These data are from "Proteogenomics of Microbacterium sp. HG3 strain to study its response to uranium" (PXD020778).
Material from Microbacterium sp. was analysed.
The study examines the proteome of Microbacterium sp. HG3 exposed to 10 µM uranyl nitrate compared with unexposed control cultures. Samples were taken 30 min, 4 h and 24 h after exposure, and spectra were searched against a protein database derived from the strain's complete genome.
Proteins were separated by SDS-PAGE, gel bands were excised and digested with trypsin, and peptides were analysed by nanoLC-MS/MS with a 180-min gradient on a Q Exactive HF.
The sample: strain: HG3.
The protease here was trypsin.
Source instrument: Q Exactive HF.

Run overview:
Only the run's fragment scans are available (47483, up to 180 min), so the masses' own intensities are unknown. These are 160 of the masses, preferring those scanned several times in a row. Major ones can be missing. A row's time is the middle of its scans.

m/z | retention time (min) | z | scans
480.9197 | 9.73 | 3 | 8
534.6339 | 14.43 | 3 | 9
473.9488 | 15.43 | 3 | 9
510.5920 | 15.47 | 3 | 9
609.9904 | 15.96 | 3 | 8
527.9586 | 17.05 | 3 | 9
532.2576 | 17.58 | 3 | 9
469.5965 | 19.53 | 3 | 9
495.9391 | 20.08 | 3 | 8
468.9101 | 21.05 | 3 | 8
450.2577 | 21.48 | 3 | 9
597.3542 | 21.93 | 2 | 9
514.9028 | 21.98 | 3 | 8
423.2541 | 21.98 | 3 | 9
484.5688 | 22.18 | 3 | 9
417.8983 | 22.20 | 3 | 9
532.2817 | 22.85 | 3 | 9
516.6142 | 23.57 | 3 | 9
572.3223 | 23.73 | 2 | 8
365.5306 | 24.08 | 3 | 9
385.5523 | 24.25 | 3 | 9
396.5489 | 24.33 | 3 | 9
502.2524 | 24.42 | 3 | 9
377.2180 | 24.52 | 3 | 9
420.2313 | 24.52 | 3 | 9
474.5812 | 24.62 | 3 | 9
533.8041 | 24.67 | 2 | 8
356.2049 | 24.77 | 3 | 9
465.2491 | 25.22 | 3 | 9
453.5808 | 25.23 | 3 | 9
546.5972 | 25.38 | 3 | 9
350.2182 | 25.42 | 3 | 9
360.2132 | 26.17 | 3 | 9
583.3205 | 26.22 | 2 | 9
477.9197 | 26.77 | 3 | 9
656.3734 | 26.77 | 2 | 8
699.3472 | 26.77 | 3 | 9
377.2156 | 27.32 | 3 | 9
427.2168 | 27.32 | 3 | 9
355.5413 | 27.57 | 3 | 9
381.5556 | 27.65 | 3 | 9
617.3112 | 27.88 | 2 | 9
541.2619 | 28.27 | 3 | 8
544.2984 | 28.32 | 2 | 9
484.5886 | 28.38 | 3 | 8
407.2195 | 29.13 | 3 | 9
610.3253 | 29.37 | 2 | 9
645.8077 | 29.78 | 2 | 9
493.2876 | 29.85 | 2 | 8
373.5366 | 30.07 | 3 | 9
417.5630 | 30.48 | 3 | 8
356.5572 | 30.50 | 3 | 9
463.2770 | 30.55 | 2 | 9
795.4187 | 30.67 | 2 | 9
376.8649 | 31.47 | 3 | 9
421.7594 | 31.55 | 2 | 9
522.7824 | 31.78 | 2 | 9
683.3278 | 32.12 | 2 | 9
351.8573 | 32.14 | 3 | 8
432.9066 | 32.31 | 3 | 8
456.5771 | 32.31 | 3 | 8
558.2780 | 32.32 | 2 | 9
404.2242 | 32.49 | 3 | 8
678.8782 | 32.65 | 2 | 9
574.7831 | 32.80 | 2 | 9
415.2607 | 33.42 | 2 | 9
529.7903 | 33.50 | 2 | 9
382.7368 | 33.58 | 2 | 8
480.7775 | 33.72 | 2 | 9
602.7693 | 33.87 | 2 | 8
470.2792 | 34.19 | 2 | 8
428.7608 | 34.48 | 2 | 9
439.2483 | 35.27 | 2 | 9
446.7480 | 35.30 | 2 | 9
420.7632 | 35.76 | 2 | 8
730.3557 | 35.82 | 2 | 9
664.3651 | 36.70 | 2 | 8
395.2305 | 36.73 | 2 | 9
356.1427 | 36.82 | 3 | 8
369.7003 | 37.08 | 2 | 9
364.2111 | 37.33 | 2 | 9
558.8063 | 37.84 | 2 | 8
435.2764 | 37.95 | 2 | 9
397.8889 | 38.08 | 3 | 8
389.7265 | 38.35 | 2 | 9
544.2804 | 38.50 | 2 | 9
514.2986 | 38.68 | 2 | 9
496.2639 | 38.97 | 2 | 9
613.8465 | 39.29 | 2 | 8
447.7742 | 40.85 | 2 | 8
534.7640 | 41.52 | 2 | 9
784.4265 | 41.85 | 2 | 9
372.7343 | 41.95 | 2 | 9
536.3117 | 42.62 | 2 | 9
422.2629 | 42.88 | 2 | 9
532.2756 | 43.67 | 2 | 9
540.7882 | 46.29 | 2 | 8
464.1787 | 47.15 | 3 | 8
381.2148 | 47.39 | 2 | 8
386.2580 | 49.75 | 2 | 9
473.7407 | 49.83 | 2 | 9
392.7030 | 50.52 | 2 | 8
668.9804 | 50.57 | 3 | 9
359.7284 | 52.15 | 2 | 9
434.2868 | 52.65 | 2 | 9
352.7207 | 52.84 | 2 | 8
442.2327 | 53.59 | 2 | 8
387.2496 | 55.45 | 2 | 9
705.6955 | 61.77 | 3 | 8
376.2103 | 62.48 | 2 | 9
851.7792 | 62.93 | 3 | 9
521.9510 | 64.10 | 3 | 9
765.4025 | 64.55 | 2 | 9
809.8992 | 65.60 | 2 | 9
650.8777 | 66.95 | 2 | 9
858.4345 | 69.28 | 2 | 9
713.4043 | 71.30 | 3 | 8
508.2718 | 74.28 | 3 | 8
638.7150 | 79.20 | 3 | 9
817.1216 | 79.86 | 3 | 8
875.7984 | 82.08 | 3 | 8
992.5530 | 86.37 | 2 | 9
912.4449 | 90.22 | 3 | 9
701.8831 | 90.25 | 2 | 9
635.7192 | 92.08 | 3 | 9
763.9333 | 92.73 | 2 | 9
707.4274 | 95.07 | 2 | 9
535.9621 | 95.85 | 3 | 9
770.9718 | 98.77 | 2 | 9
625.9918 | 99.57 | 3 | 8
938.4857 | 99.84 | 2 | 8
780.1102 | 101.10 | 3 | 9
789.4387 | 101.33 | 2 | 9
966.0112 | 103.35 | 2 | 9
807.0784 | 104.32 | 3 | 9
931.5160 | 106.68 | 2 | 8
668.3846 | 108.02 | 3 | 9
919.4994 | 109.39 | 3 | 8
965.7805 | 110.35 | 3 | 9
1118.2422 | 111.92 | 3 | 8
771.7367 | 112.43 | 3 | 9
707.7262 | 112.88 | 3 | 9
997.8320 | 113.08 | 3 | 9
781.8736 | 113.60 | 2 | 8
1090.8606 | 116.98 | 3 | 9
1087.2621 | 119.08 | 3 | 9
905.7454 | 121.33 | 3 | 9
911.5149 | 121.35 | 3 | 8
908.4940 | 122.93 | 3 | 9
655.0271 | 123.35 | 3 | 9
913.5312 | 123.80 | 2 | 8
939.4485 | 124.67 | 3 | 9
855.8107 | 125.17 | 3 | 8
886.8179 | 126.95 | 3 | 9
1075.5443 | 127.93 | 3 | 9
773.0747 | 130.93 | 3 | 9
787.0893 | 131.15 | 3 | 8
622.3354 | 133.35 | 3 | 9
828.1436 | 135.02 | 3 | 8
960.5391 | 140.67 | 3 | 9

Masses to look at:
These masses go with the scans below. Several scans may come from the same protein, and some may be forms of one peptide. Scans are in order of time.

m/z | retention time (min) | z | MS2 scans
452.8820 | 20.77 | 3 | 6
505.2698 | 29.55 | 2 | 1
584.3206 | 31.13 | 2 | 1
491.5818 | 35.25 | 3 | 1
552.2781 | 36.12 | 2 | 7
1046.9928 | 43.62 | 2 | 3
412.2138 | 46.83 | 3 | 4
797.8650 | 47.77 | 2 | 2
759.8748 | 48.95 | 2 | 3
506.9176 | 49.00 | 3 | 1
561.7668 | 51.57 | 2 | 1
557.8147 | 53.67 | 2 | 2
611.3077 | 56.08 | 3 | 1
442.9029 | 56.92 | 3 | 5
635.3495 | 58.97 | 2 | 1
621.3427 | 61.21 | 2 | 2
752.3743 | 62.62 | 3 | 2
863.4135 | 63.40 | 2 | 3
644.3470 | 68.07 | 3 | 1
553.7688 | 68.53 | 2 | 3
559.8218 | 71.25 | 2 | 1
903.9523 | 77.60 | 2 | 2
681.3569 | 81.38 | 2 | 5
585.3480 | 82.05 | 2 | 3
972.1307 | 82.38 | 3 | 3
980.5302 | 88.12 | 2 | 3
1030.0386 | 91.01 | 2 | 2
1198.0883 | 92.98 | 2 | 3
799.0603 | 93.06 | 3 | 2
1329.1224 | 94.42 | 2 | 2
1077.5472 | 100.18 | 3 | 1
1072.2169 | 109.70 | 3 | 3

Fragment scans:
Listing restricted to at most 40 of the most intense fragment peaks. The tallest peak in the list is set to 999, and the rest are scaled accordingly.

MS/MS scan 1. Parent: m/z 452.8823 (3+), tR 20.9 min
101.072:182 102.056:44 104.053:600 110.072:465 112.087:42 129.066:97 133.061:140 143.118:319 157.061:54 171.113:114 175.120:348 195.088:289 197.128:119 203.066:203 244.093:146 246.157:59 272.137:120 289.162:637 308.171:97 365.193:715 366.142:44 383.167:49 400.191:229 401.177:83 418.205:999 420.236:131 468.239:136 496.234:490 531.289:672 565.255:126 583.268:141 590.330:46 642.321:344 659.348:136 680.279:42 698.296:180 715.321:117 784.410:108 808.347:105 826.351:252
Best candidate: HGLGMSDQIENR
Probability: 0.99
From: Argininosuccinate synthase (argG, A0ACD4B6H0, Microbacterium maritypicum)
Identified fragments:
* 101.072 = immonium Q
* 102.056 = immonium E
* 104.053 = immonium M
* 110.072 = immonium H
* 112.087 = immonium R-17
* 143.118 = internal GL-28
* 171.113 = internal GL
* 175.120 = y(1)
* 195.088 = b(2)
* 203.066 = internal SD
* 244.093 = internal DQ
* 272.137 = y(2)-17
* 289.162 = y(2)
* 308.171 = b(3)
* 365.193 = b(4)
* 400.191 = y(3)-18
* 401.177 = y(3)-17
* 418.205 = y(3)
* 468.239 = a(5)
* 496.234 = b(5)
* 531.289 = y(4)
* 565.255 = b(6)-18
* 583.268 = b(6)
* 642.321 = y(5)-17
* 659.348 = y(5)
* 680.279 = b(7)-18
* 698.296 = b(7)
* 808.347 = b(8)-18
* 826.351 = b(8)

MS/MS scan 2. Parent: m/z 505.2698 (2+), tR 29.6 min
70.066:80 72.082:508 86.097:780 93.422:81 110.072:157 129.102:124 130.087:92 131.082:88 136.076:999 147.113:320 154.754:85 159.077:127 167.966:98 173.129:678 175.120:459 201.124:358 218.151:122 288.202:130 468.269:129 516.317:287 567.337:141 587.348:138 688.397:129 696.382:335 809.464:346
Best candidate: GTYTAIVER
Probability: 0.99
From: SbsA Ig-like domain-containing protein (MLI01_21550, A0A4Y4BA20, Microbacterium maritypicum)
Identified fragments:
* 72.082 = immonium V
* 86.097 = immonium L/I
* 131.082 = a(2)
* 136.076 = immonium Y
* 159.077 = b(2)
* 175.120 = y(1)
* 516.317 = y(4)
* 587.348 = y(5)
* 688.397 = y(6)

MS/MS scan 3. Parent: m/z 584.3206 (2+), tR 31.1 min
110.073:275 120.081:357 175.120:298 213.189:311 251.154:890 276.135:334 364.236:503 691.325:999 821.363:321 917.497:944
Best candidate: LHLLPTC[Carbamidomethyl]GTR
Probability: 0.90
From: HAD-IIB family hydrolase (NMQ05_13930, A0ACD4B4F2, Microbacterium maritypicum)
Identified fragments:
* 110.073 = immonium H
* 175.120 = y(1)
* 251.154 = b(2)
* 364.236 = b(3)
* 691.325 = y(6)
* 917.497 = y(8)

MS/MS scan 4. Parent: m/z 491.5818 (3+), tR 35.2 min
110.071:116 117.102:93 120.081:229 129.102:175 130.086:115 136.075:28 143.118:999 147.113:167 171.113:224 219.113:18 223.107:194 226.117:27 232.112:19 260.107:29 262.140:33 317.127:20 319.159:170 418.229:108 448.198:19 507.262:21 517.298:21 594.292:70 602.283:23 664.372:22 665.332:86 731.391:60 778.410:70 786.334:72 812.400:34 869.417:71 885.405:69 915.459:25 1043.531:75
Best candidate: GIVC[Carbamidomethyl]GAHNFVVGDK
Probability: 0.99
Identified fragments:
* 110.071 = immonium H
* 120.081 = immonium F
* 129.102 = y(1)-18
* 130.086 = y(1)-17
* 143.118 = a(2)
* 147.113 = y(1)
* 171.113 = b(2)
* 232.112 = internal VC[Carbamidomethyl]-28
* 260.107 = internal VC[Carbamidomethyl]
* 262.140 = y(2)
* 317.127 = internal VC[Carbamidomethyl]G
* 319.159 = y(3)
* 418.229 = y(4)
* 517.298 = y(5)
* 602.283 = y(11)^2
* 664.372 = y(6)
* 778.410 = y(7)
* 1043.531 = y(10)

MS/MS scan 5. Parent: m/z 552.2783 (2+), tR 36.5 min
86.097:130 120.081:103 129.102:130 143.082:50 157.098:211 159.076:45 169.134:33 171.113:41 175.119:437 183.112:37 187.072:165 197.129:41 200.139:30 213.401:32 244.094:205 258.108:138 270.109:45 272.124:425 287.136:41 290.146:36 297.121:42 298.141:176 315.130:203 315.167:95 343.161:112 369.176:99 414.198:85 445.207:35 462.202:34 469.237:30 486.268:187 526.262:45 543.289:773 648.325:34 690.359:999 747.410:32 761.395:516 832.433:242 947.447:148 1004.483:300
Best candidate: VGDAAFGPVDR
Probability: 0.99
From: Argininosuccinate synthase (argG, A0ACD4B6H0, Microbacterium maritypicum)
Identified fragments:
* 120.081 = immonium F
* 129.102 = a(2)
* 143.082 = internal AA
* 157.098 = b(2)
* 159.076 = internal DA-28
* 169.134 = internal PV-28
* 175.119 = y(1)
* 187.072 = internal DA
* 197.129 = internal PV
* 244.094 = internal GDA
* 258.108 = internal DAA
* 272.124 = b(3)
* 290.146 = y(2)
* 315.130 = internal GDAA
* 315.167 = a(4)
* 343.161 = b(4)
* 369.176 = internal GPVD
* 414.198 = b(5)
* 469.237 = y(4)-17
* 486.268 = y(4)
* 526.262 = y(5)-17
* 543.289 = y(5)
* 690.359 = y(6)
* 761.395 = y(7)
* 832.433 = y(8)
* 1004.483 = y(10)

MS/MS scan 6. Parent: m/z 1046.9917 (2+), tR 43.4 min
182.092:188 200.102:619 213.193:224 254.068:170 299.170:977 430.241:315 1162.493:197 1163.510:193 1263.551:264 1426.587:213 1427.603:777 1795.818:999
Best candidate: QAVPASIYTGPSSDSSDAPSR
Probability: 0.90
Identified fragments:
* 182.092 = b(2)-18
* 200.102 = b(2)
* 299.170 = b(3)
* 430.241 = y(4)
* 1162.493 = y(12)
* 1263.551 = y(13)
* 1426.587 = y(14)

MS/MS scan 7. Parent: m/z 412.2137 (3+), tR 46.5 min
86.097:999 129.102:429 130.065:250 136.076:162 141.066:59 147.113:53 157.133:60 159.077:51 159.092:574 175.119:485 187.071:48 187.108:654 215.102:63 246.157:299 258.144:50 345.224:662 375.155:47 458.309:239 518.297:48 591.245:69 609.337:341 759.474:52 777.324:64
Best candidate: KEMSDWLVAR
Probability: 0.99
From: Argininosuccinate synthase (argG, A0ACD4B6H0, Microbacterium maritypicum)
Identified fragments:
* 86.097 = immonium L/I
* 159.092 = immonium W
* 175.119 = y(1)
* 246.157 = y(2)
* 258.144 = b(2)
* 345.224 = y(3)
* 458.309 = y(4)
* 591.245 = b(5)
* 777.324 = b(6)

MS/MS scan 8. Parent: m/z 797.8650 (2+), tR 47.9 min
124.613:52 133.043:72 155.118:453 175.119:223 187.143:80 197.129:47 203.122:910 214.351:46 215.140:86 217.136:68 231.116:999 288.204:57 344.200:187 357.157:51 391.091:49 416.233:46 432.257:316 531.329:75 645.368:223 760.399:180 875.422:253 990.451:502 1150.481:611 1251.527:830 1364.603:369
Best candidate: VMLTC[Carbamidomethyl]DDDNVGSIR
Probability: 0.99
Identified fragments:
* 133.043 = immonium C(cam)
* 175.119 = y(1)
* 187.143 = internal LT-28
* 197.129 = internal LT-18
* 203.122 = a(2)
* 215.140 = internal LT
* 231.116 = b(2)
* 288.204 = y(2)
* 344.200 = b(3)
* 391.091 = internal C[Carbamidomethyl]DD
* 432.257 = y(4)
* 531.329 = y(5)
* 645.368 = y(6)
* 760.399 = y(7)
* 875.422 = y(8)
* 990.451 = y(9)
* 1150.481 = y(10)
* 1251.527 = y(11)
* 1364.603 = y(12)

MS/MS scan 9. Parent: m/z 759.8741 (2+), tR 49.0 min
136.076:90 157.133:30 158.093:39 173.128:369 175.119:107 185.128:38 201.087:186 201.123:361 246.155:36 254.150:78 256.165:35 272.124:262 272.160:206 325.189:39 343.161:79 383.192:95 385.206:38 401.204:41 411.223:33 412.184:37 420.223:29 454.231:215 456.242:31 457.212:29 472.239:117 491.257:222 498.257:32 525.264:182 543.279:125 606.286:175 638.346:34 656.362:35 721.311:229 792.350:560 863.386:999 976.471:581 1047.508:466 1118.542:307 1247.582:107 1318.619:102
Best candidate: SLAEAALAADDASSAR
Probability: 0.99
Identified fragments:
* 157.133 = internal LA-28
* 158.093 = y(1)-17
* 173.128 = a(2)
* 175.119 = y(1)
* 185.128 = internal LA
* 201.087 = internal AE
* 201.123 = b(2)
* 246.155 = y(2)
* 254.150 = b(3)-18
* 256.165 = internal AAL
* 272.124 = internal AEA
* 272.160 = b(3)
* 343.161 = internal AEAA
* 383.192 = b(4)-18
* 385.206 = internal LAEA
* 401.204 = b(4)
* 420.223 = y(4)
* 454.231 = b(5)-18
* 472.239 = b(5)
* 491.257 = y(5)
* 525.264 = b(6)-18
* 543.279 = b(6)
* 606.286 = y(6)
* 638.346 = b(7)-18
* 656.362 = b(7)
* 721.311 = y(7)
* 792.350 = y(8)
* 863.386 = y(9)
* 976.471 = y(10)
* 1047.508 = y(11)
* 1118.542 = y(12)
* 1247.582 = y(13)
* 1318.619 = y(14)

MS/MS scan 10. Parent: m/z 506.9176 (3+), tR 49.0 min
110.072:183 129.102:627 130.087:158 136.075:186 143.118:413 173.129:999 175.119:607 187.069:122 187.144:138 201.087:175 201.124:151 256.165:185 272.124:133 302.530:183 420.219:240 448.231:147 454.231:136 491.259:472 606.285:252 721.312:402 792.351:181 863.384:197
Same neutral mass as scan 9, in a different charge state and at about the same time. Recurring here: scan 9's b(2), y(1), y(4), y(5), y(6), y(7), y(8) and y(9).
Best candidate: SLAEAALAADDASSAR
Probability: 0.99
Identified fragments:
* 173.129 = a(2)
* 175.119 = y(1)
* 187.069 = internal AD
* 201.087 = internal AE
* 201.124 = b(2)
* 256.165 = internal AAL
* 272.124 = internal AEA
* 420.219 = y(4)
* 454.231 = b(5)-18
* 491.259 = y(5)
* 606.285 = y(6)
* 721.312 = y(7)
* 792.351 = y(8)
* 863.384 = y(9)

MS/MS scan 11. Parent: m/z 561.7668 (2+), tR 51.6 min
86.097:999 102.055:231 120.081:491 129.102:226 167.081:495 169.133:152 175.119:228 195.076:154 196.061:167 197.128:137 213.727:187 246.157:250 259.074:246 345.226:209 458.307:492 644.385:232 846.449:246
Against scan 7, this peptide measures about 112.10 Da lighter. Recurring here: that scan's y(1), y(2), y(3) and y(4).
Best candidate: EM[Oxidation]SDWLVAR
Probability: 0.99
From: Argininosuccinate synthase (argG, A0ACD4B6H0, Microbacterium maritypicum)
Identified fragments:
* 86.097 = immonium L/I
* 102.055 = a(1)
* 175.119 = y(1)
* 246.157 = y(2)
* 259.074 = b(2)-18
* 345.226 = y(3)
* 458.307 = y(4)
* 644.385 = y(5)
* 846.449 = y(7)

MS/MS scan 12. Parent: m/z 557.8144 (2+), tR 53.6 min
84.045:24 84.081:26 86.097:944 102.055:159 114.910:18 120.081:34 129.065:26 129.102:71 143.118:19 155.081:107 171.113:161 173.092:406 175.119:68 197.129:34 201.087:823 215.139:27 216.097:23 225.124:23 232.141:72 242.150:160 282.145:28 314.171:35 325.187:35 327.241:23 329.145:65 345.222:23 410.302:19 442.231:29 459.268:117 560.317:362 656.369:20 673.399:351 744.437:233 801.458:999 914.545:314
Best candidate: AEIGALTNLGR
Probability: 0.99
Identified fragments:
* 84.045 = immonium E-18
* 86.097 = immonium L/I
* 102.055 = immonium E
* 129.065 = internal GA
* 143.118 = internal IG-28
* 171.113 = internal IG
* 173.092 = a(2)
* 175.119 = y(1)
* 197.129 = internal LT-18
* 201.087 = b(2)
* 215.139 = internal LT
* 216.097 = internal TN
* 232.141 = y(2)
* 242.150 = internal IGA
* 314.171 = b(3)
* 345.222 = y(3)
* 442.231 = b(5)
* 459.268 = y(4)
* 560.317 = y(5)
* 656.369 = b(7)
* 673.399 = y(6)
* 744.437 = y(7)
* 801.458 = y(8)
* 914.545 = y(9)

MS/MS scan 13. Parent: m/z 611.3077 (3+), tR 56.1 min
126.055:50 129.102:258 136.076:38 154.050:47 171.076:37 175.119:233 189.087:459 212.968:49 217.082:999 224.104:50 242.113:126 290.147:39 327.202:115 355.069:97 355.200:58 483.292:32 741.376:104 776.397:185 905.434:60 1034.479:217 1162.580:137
Best candidate: SEVPSGLKEEPFELDR
Probability: 0.90
Identified fragments:
* 175.119 = y(1)
* 189.087 = a(2)
* 217.082 = b(2)
* 224.104 = internal PSG-18
* 242.113 = internal PSG
* 290.147 = y(2)
* 355.200 = internal PSGL
* 483.292 = internal PSGLK
* 776.397 = y(6)
* 905.434 = y(7)
* 1034.479 = y(8)
* 1162.580 = y(9)

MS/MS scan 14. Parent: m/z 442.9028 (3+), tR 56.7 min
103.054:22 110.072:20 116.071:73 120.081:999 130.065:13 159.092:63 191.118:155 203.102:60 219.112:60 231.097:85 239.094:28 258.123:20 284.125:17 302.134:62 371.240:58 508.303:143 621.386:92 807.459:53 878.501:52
Best candidate: FATEAWLHRVP
Probability: 0.99
From: Biotin/lipoate A/B protein ligase family protein (PWF71_15000, A0AAJ5VAB9, Microbacterium maritypicum)
Identified fragments:
* 110.072 = immonium H
* 116.071 = y(1)
* 120.081 = immonium F
* 159.092 = immonium W
* 191.118 = a(2)
* 203.102 = internal TE-28
* 219.112 = b(2)
* 231.097 = internal TE
* 258.123 = internal AW
* 284.125 = internal ATE-18
* 302.134 = internal ATE
* 371.240 = y(3)
* 508.303 = y(4)
* 621.386 = y(5)
* 807.459 = y(6)
* 878.501 = y(7)

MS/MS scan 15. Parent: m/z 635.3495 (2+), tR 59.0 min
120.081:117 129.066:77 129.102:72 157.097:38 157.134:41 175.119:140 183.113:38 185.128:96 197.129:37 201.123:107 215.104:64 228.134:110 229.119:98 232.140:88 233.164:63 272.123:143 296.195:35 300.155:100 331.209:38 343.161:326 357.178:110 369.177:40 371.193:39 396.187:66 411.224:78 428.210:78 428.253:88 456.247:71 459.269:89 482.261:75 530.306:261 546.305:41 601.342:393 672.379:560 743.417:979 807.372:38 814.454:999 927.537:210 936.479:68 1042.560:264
Best candidate: AGVDLAAAAAQVGR
Probability: 0.99
From: PadR family transcriptional regulator (PWF71_01240, A0AAJ5VBQ6, Microbacterium maritypicum)
Identified fragments:
* 129.066 = b(2)
* 129.102 = internal GV-28
* 157.097 = internal GV
* 157.134 = internal LA-28
* 175.119 = y(1)
* 185.128 = internal LA
* 201.123 = internal DL-28
* 215.104 = internal VD
* 228.134 = b(3)
* 229.119 = internal DL
* 232.140 = y(2)
* 272.123 = internal GVD
* 300.155 = internal DLA
* 331.209 = y(3)
* 343.161 = b(4)
* 371.193 = internal DLAA
* 428.253 = a(5)
* 456.247 = b(5)
* 459.269 = y(4)
* 530.306 = y(5)
* 601.342 = y(6)
* 672.379 = y(7)
* 743.417 = y(8)
* 814.454 = y(9)
* 927.537 = y(10)
* 1042.560 = y(11)

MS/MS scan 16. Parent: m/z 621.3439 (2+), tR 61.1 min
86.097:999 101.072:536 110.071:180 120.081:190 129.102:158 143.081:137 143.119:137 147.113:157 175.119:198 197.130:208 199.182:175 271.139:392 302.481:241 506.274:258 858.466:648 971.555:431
Best candidate: AAQLGEALELAR
Probability: 0.90
Identified fragments:
* 86.097 = immonium L/I
* 101.072 = immonium Q
* 143.081 = b(2)
* 175.119 = y(1)
* 271.139 = b(3)
* 858.466 = y(8)
* 971.555 = y(9)

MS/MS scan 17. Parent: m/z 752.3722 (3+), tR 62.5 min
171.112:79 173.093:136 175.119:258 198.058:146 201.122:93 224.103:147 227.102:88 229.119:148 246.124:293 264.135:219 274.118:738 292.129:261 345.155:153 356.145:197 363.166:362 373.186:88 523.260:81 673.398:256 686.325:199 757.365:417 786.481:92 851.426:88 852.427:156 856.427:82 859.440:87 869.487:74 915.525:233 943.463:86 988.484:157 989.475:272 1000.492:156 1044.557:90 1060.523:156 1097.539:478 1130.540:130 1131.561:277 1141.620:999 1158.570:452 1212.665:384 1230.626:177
Best candidate: TALSRN[Deamidated]GGTLADPGSVAYNFSR
Probability: 0.80
From: Probable transcriptional regulatory protein F6W70_08635 (F6W70_08635, A0A4Y4BB00, Microbacterium maritypicum), if the peptide is right
Identified fragments:
* 173.093 = b(2)
* 175.119 = y(1)
* 523.260 = y(4)
* 686.325 = y(5)
* 757.365 = y(6)
* 856.427 = y(7)
* 859.440 = b(9)
* 943.463 = y(8)
* 988.484 = b(20)-18^2
* 1000.492 = y(9)
* 1097.539 = y(10)
* 1158.570 = b(12)

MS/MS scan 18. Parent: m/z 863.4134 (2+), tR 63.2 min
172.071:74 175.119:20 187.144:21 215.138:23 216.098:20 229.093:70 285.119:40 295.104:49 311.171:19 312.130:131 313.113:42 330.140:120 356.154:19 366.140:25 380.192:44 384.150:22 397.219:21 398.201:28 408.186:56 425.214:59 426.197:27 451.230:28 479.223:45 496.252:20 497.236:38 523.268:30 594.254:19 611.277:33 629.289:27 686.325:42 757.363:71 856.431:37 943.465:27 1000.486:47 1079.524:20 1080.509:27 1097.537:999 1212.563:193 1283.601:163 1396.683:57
Best candidate: NGGTLADPGSVAYNFSR
Probability: 0.99
From: Probable transcriptional regulatory protein F6W70_08635 (F6W70_08635, A0A4Y4BB00, Microbacterium maritypicum)
Identified fragments:
* 172.071 = b(2)
* 175.119 = y(1)
* 187.144 = internal TL-28
* 215.138 = internal TL
* 216.098 = internal GGT
* 229.093 = b(3)
* 312.130 = b(4)-18
* 313.113 = b(4)-17
* 330.140 = b(4)
* 425.214 = b(5)-18
* 426.197 = b(5)-17
* 496.252 = b(6)-18
* 497.236 = b(6)-17
* 523.268 = y(4)
* 611.277 = b(7)-18
* 629.289 = b(7)
* 686.325 = y(5)
* 757.363 = y(6)
* 856.431 = y(7)
* 943.465 = y(8)
* 1000.486 = y(9)
* 1079.524 = y(10)-18
* 1080.509 = y(10)-17
* 1097.537 = y(10)
* 1212.563 = y(11)
* 1283.601 = y(12)
* 1396.683 = y(13)

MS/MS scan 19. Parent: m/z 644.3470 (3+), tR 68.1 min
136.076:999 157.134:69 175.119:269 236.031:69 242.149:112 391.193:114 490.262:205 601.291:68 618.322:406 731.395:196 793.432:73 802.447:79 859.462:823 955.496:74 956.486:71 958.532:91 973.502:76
Best candidate: ELKLPGDGYVGAIQVSER
Probability: 0.90
From: SbsA Ig-like domain-containing protein (MLI01_21550, A0A4Y4BA20, Microbacterium maritypicum)
Identified fragments:
* 136.076 = immonium Y
* 175.119 = y(1)
* 242.149 = internal IQ
* 391.193 = y(3)
* 490.262 = y(4)
* 601.291 = y(5)-17
* 618.322 = y(5)
* 802.447 = y(7)
* 859.462 = y(8)
* 955.496 = b(9)-18
* 958.532 = y(9)
* 973.502 = b(9)

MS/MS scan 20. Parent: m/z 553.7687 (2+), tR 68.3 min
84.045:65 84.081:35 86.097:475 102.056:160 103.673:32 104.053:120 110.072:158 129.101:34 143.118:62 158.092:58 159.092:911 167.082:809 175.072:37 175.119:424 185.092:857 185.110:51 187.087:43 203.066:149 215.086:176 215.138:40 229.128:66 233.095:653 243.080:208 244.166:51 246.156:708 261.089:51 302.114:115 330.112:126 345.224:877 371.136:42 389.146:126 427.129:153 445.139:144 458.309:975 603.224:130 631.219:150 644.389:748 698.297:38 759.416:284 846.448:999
Against scan 11, this peptide measures about 16.00 Da lighter. Shared peaks include that scan's y(1), y(2), y(3), y(4), y(5) and y(7).
Best candidate: EMSDWLVAR
Probability: 0.99
From: Argininosuccinate synthase (argG, A0ACD4B6H0, Microbacterium maritypicum)
Identified fragments:
* 84.045 = immonium E-18
* 86.097 = immonium L/I
* 102.056 = a(1)
* 104.053 = immonium M
* 158.092 = y(1)-17
* 159.092 = immonium W
* 175.072 = internal SD-28
* 175.119 = y(1)
* 203.066 = internal SD
* 229.128 = y(2)-17
* 233.095 = a(2)
* 243.080 = b(2)-18
* 246.156 = y(2)
* 261.089 = b(2)
* 302.114 = internal DW
* 330.112 = b(3)-18
* 345.224 = y(3)
* 371.136 = internal SDW-18
* 389.146 = internal SDW
* 445.139 = b(4)-18
* 458.309 = y(4)
* 631.219 = b(5)-18
* 644.389 = y(5)
* 759.416 = y(6)
* 846.448 = y(7)

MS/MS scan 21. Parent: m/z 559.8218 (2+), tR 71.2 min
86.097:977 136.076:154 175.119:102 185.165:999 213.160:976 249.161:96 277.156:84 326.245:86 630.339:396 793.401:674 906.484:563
Best candidate: VLLYAPTWR
Probability: 0.75
Close rivals: IVLYAPTWR (prob. 0.10)
The evidence is split between these peptides.
From: CDP-glycerol glycerophosphotransferase family protein (NMQ05_11565, A0ACD4B2H8, Microbacterium maritypicum), if the peptide is right
Identified fragments under the best match:
* 86.097 = immonium L/I
* 136.076 = immonium Y
* 175.119 = y(1)
* 185.165 = a(2)
* 213.160 = b(2)
* 249.161 = internal LY-28
* 277.156 = internal LY
* 326.245 = b(3)
* 630.339 = y(5)
* 793.401 = y(6)
* 906.484 = y(7)

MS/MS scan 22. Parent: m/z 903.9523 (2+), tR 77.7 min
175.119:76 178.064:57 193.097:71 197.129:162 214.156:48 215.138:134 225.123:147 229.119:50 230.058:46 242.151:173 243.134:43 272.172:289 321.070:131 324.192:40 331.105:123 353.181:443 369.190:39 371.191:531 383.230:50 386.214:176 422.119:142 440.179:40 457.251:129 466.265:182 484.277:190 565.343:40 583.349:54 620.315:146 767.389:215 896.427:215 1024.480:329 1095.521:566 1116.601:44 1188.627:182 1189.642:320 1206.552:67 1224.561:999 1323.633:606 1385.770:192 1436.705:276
Best candidate: ELQLVEAQEFYANPR
Probability: 0.99
Identified fragments:
* 175.119 = y(1)
* 214.156 = internal LQ-28
* 215.138 = a(2)
* 225.123 = b(2)-18
* 229.119 = internal VE
* 242.151 = internal LQ
* 243.134 = b(2)
* 272.172 = y(2)
* 353.181 = b(3)-18
* 369.190 = y(3)-17
* 371.191 = b(3)
* 386.214 = y(3)
* 440.179 = internal EFY
* 457.251 = y(4)
* 466.265 = b(4)-18
* 484.277 = b(4)
* 583.349 = b(5)
* 620.315 = y(5)
* 767.389 = y(6)
* 896.427 = y(7)
* 1024.480 = y(8)
* 1095.521 = y(9)
* 1206.552 = y(10)-18
* 1224.561 = y(10)
* 1323.633 = y(11)
* 1436.705 = y(12)

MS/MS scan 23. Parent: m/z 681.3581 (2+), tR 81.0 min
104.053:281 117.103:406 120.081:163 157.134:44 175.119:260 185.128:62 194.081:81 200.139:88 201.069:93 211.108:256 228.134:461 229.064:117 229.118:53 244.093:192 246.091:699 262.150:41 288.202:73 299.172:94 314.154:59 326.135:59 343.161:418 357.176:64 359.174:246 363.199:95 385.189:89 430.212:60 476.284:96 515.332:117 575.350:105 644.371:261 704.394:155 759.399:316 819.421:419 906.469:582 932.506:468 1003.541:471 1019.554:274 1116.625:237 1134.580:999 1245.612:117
Best candidate: MNLALDEVLTSR
Probability: 0.99
From: Biotin/lipoate A/B protein ligase family protein (PWF71_15000, A0AAJ5VAB9, Microbacterium maritypicum)
Identified fragments:
* 104.053 = immonium M
* 157.134 = internal LA-28
* 175.119 = y(1)
* 185.128 = internal LA
* 229.064 = b(2)-17
* 229.118 = internal LD
* 246.091 = b(2)
* 262.150 = y(2)
* 299.172 = internal NLA
* 359.174 = b(3)
* 363.199 = y(3)
* 430.212 = b(4)
* 476.284 = y(4)
* 575.350 = y(5)
* 704.394 = y(6)
* 819.421 = y(7)
* 932.506 = y(8)
* 1003.541 = y(9)
* 1116.625 = y(10)
Apparently also in the isolation window: VQDLFDENILR (2+, m/z 681.36): b(2) 228.134, y(2) 288.202, b(3) 343.161, y(4) 515.332, y(5) 644.371, y(6) 759.399, y(7) 906.469, y(8) 1019.554, y(9) 1134.580

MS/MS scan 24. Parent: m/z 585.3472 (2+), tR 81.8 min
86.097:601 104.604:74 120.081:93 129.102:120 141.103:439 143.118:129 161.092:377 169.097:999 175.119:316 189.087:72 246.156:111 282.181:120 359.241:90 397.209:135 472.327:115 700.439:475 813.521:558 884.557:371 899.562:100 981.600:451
Best candidate: TSPALDILLAR
Probability: 0.99
Identified fragments:
* 86.097 = immonium L/I
* 141.103 = internal PA-28
* 161.092 = a(2)
* 169.097 = internal PA
* 175.119 = y(1)
* 189.087 = b(2)
* 246.156 = y(2)
* 282.181 = internal PAL
* 359.241 = y(3)
* 397.209 = internal PALD
* 472.327 = y(4)
* 700.439 = y(6)
* 813.521 = y(7)
* 884.557 = y(8)

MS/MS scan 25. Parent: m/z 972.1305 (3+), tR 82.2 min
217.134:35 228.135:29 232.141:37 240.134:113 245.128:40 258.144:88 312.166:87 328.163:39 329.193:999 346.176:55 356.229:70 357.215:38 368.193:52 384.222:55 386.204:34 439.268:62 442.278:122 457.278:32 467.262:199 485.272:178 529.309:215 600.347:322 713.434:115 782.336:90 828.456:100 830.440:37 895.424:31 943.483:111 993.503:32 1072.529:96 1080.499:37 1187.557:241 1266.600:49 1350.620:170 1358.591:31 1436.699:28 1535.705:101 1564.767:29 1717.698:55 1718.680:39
Best candidate: EKGAVPFTYTGDLGQYDEDDIASIPGR
Probability: 0.99
From: Argininosuccinate synthase (argG, A0ACD4B6H0, Microbacterium maritypicum)
Identified fragments:
* 217.134 = internal PF-28
* 228.135 = internal GAV
* 232.141 = y(2)
* 240.134 = b(2)-18
* 245.128 = internal PF
* 258.144 = b(2)
* 312.166 = y(3)-17
* 328.163 = internal PFT-18
* 329.193 = y(3)
* 346.176 = internal PFT
* 356.229 = internal KGAV
* 357.215 = y(7)^2
* 368.193 = b(4)-18
* 386.204 = b(4)
* 442.278 = y(4)
* 457.278 = a(5)
* 467.262 = b(5)-18
* 485.272 = b(5)
* 529.309 = y(5)
* 600.347 = y(6)
* 713.434 = y(7)
* 828.456 = y(8)
* 830.440 = b(8)
* 943.483 = y(9)
* 993.503 = b(9)
* 1072.529 = y(10)
* 1187.557 = y(11)
* 1266.600 = b(12)
* 1350.620 = y(12)
* 1436.699 = b(14)
* 1535.705 = y(14)
* 1564.767 = b(15)

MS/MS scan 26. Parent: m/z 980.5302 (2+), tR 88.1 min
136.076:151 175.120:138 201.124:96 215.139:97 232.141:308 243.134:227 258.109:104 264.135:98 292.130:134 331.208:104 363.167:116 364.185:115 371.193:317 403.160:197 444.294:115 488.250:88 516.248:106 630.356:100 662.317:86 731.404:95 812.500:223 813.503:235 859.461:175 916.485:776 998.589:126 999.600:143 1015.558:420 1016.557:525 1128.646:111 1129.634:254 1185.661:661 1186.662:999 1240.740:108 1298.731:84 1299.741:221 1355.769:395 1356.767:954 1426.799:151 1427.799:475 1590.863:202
Best candidate: LEQYAGLGLVGGATGELVGR
Probability: 0.99
From: Argininosuccinate synthase (argG, A0ACD4B6H0, Microbacterium maritypicum)
Identified fragments:
* 136.076 = immonium Y
* 175.120 = y(1)
* 215.139 = a(2)
* 232.141 = y(2)
* 243.134 = b(2)
* 258.109 = internal EQ
* 264.135 = internal QY-28
* 292.130 = internal QY
* 331.208 = y(3)
* 363.167 = internal QYA
* 371.193 = b(3)
* 444.294 = y(4)
* 516.248 = b(4)-18
* 630.356 = y(6)
* 662.317 = b(6)
* 731.404 = y(7)
* 859.461 = y(9)
* 916.485 = y(10)
* 1015.558 = y(11)
* 1016.557 = y(11) M+1
* 1128.646 = y(12)
* 1185.661 = y(13)
* 1298.731 = y(14)
* 1355.769 = y(15)
* 1426.799 = y(16)

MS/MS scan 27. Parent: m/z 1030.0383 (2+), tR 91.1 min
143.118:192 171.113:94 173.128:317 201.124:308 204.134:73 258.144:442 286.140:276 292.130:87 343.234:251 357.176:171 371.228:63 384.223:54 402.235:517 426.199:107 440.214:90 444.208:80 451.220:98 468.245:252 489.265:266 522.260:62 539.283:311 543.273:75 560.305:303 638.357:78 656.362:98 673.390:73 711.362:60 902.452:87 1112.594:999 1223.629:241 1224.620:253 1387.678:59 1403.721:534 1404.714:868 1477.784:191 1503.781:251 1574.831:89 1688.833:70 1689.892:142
Best candidate: SLGIDAVYQPLNDIASPTGK
Probability: 0.99
From: Biotin/lipoate A/B protein ligase family protein (PWF71_15000, A0AAJ5VAB9, Microbacterium maritypicum)
Identified fragments:
* 143.118 = internal LG-28
* 171.113 = internal LG
* 173.128 = a(2)
* 201.124 = b(2)
* 204.134 = y(2)
* 258.144 = b(3)
* 286.140 = internal GID
* 292.130 = internal YQ
* 343.234 = a(4)
* 357.176 = internal GIDA
* 371.228 = b(4)
* 384.223 = y(4)-18
* 402.235 = y(4)
* 440.214 = internal PLND
* 468.245 = b(5)-18
* 489.265 = y(5)
* 539.283 = b(6)-18
* 543.273 = y(6)-17
* 560.305 = y(6)
* 638.357 = b(7)-18
* 656.362 = b(7)
* 673.390 = y(7)
* 902.452 = y(9)
* 1112.594 = y(11)
* 1223.629 = y(12)-17
* 1403.721 = y(13)
* 1404.714 = y(13) M+1
* 1688.833 = y(16)

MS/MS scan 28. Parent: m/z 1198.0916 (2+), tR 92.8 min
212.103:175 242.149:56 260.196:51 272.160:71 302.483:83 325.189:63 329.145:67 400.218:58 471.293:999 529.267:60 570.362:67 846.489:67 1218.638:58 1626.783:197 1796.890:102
Best candidate: SALQEAGIDYESADVEFVPNLK
Probability: 0.90
From: Probable transcriptional regulatory protein F6W70_08635 (F6W70_08635, A0A4Y4BB00, Microbacterium maritypicum)
Identified fragments:
* 212.103 = internal PN
* 242.149 = internal LQ
* 260.196 = y(2)
* 272.160 = b(3)
* 325.189 = internal PNL
* 329.145 = internal QEA
* 400.218 = b(4)
* 471.293 = y(4)
* 529.267 = b(5)
* 570.362 = y(5)
* 1218.638 = y(11)

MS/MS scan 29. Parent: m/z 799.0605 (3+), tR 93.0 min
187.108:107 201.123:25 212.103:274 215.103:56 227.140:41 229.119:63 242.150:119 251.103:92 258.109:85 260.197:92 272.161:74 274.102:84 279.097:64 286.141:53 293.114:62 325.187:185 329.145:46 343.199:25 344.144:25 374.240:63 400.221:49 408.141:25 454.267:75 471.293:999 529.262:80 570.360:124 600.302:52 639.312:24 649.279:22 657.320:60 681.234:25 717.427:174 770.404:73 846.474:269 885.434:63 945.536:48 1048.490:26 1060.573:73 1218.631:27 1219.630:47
The same neutral mass as scan 28, in a different charge state and at about the same time. Recurring here: that scan's b(3), b(4), b(5), y(2), y(4), y(5) and y(11).
Best candidate: SALQEAGIDYESADVEFVPNLK
Probability: 0.99
From: Probable transcriptional regulatory protein F6W70_08635 (F6W70_08635, A0A4Y4BB00, Microbacterium maritypicum)
Identified fragments:
* 187.108 = internal DV-28
* 201.123 = internal ID-28
* 212.103 = internal PN
* 215.103 = internal DV
* 229.119 = internal ID
* 242.150 = internal LQ
* 251.103 = internal DY-28
* 258.109 = internal QE
* 260.197 = y(2)
* 272.161 = b(3)
* 274.102 = internal SAD
* 279.097 = internal DY
* 286.141 = internal GID
* 293.114 = internal YE
* 325.187 = internal PNL
* 329.145 = internal QEA
* 344.144 = internal DVE
* 374.240 = y(3)
* 400.221 = b(4)
* 408.141 = internal DYE
* 454.267 = y(4)-17
* 471.293 = y(4)
* 529.262 = b(5)
* 570.360 = y(5)
* 600.302 = b(6)
* 639.312 = b(7)-18
* 657.320 = b(7)
* 717.427 = y(6)
* 770.404 = b(8)
* 846.474 = y(7)
* 885.434 = b(9)
* 945.536 = y(8)
* 1048.490 = b(10)
* 1060.573 = y(9)
* 1218.631 = y(11)

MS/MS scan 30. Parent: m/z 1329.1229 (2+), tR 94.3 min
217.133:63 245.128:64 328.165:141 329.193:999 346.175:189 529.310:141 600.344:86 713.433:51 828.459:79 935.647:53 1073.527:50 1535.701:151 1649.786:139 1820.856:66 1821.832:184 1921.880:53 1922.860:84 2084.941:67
Against scan 25, this peptide measures about 257.14 Da lighter. Recurring here: that scan's y(3), y(5), y(6), y(7), y(8) and y(14).
Best candidate: GAVPFTYTGDLGQYDEDDIASIPGR
Probability: 0.90
From: Argininosuccinate synthase (argG, A0ACD4B6H0, Microbacterium maritypicum)
Identified fragments:
* 217.133 = internal PF-28
* 245.128 = internal PF
* 328.165 = internal PFT-18
* 329.193 = y(3)
* 346.175 = internal PFT
* 529.310 = y(5)
* 600.344 = y(6)
* 713.433 = y(7)
* 828.459 = y(8)
* 1535.701 = y(14)
* 1921.880 = y(18)
* 2084.941 = y(19)

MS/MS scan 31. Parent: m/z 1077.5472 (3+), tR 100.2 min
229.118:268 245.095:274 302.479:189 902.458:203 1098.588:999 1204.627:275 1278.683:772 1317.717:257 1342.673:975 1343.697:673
Best candidate: VEVGETQAAADITIVVEYPM[Oxidation]PVQEVASNVR
Probability: 0.60
Identified fragments:
* 229.118 = b(2)
* 245.095 = internal PM[Oxidation]
* 902.458 = y(8)
* 1098.588 = y(10)
* 1278.683 = y(12)-64
* 1342.673 = y(12)

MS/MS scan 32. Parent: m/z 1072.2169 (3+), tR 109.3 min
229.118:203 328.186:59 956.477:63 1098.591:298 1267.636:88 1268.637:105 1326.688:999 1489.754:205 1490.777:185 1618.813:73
Best candidate: VEVGETQAAADITIVVEYPMPVQEVASNVR
Probability: 0.60
Identified fragments:
* 229.118 = b(2)
* 328.186 = b(3)
* 956.477 = b(10)
* 1098.591 = y(10)
* 1267.636 = b(13)-18
* 1268.637 = b(13)-18 M+1
* 1326.688 = y(12)
* 1489.754 = y(13)
* 1618.813 = y(14)

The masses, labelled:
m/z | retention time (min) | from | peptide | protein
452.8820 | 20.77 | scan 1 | HGLGMSDQIENR | argG
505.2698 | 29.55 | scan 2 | GTYTAIVER | SbsA Ig-like domain-containing protein (A0A4Y4BA20)
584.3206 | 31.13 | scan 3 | LHLLPTC[Carbamidomethyl]GTR | HAD-IIB family hydrolase (A0ACD4B4F2)
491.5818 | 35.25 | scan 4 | GIVC[Carbamidomethyl]GAHNFVVGDK | -
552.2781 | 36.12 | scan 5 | VGDAAFGPVDR | argG
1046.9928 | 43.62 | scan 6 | QAVPASIYTGPSSDSSDAPSR | -
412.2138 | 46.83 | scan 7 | KEMSDWLVAR | argG
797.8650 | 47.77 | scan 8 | VMLTC[Carbamidomethyl]DDDNVGSIR | -
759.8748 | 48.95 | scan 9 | SLAEAALAADDASSAR | -
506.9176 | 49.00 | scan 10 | SLAEAALAADDASSAR | -
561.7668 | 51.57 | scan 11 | EM[Oxidation]SDWLVAR | argG
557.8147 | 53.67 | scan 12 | AEIGALTNLGR | -
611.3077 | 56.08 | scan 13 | SEVPSGLKEEPFELDR | -
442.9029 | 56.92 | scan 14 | FATEAWLHRVP | Biotin/lipoate A/B protein ligase family protein (A0AAJ5VAB9)
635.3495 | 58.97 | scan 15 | AGVDLAAAAAQVGR | PadR family transcriptional regulator (A0AAJ5VBQ6)
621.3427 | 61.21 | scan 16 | AAQLGEALELAR | -
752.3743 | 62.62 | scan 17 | TALSRN[Deamidated]GGTLADPGSVAYNFSR (uncertain) | Probable transcriptional regulatory protein F6W70_08635 (A0A4Y4BB00), if the peptide is right
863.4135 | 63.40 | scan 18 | NGGTLADPGSVAYNFSR | Probable transcriptional regulatory protein F6W70_08635 (A0A4Y4BB00)
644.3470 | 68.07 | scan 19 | ELKLPGDGYVGAIQVSER | SbsA Ig-like domain-containing protein (A0A4Y4BA20)
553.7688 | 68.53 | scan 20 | EMSDWLVAR | argG
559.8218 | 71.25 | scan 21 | VLLYAPTWR (uncertain) | CDP-glycerol glycerophosphotransferase family protein (A0ACD4B2H8), if the peptide is right
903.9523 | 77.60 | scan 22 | ELQLVEAQEFYANPR | -
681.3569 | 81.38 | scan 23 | MNLALDEVLTSR | Biotin/lipoate A/B protein ligase family protein (A0AAJ5VAB9)
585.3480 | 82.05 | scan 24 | TSPALDILLAR | -
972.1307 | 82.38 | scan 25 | EKGAVPFTYTGDLGQYDEDDIASIPGR | argG
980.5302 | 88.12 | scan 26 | LEQYAGLGLVGGATGELVGR | argG
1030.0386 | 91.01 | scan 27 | SLGIDAVYQPLNDIASPTGK | Biotin/lipoate A/B protein ligase family protein (A0AAJ5VAB9)
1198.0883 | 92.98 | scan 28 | SALQEAGIDYESADVEFVPNLK | Probable transcriptional regulatory protein F6W70_08635 (A0A4Y4BB00)
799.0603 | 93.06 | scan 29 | SALQEAGIDYESADVEFVPNLK | Probable transcriptional regulatory protein F6W70_08635 (A0A4Y4BB00)
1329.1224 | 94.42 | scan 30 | GAVPFTYTGDLGQYDEDDIASIPGR | argG
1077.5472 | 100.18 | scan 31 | VEVGETQAAADITIVVEYPM[Oxidation]PVQEVASNVR (uncertain) | -
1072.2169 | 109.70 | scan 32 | VEVGETQAAADITIVVEYPMPVQEVASNVR (uncertain) | -

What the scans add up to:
- Scans 1, 5, 7, 11, 20, 25, 26 and 30: 7 peptides of Argininosuccinate synthase (argG, A0ACD4B6H0, Microbacterium maritypicum). These scans cover residues 33-59, 170-179, 271-282, 392-402 and 420-439 of its 481 residues.
- Scans 2 and 19: 2 peptides of SbsA Ig-like domain-containing protein (MLI01_21550, A0A4Y4BA20, Microbacterium maritypicum). These scans cover residues 372-389 and 482-490 of its 633 residues.
- Scans 14, 23 and 27: 3 peptides of Biotin/lipoate A/B protein ligase family protein (PWF71_15000, A0AAJ5VAB9, Microbacterium maritypicum). These scans cover residues 113-124, 219-238 and 339-349 of its 349 residues.
- Scans 18, 28 and 29: 2 peptides of Probable transcriptional regulatory protein F6W70_08635 (F6W70_08635, A0A4Y4BB00, Microbacterium maritypicum). These scans cover residues 121-137 and 186-207 of its 253 residues. Scan 17 may belong here too.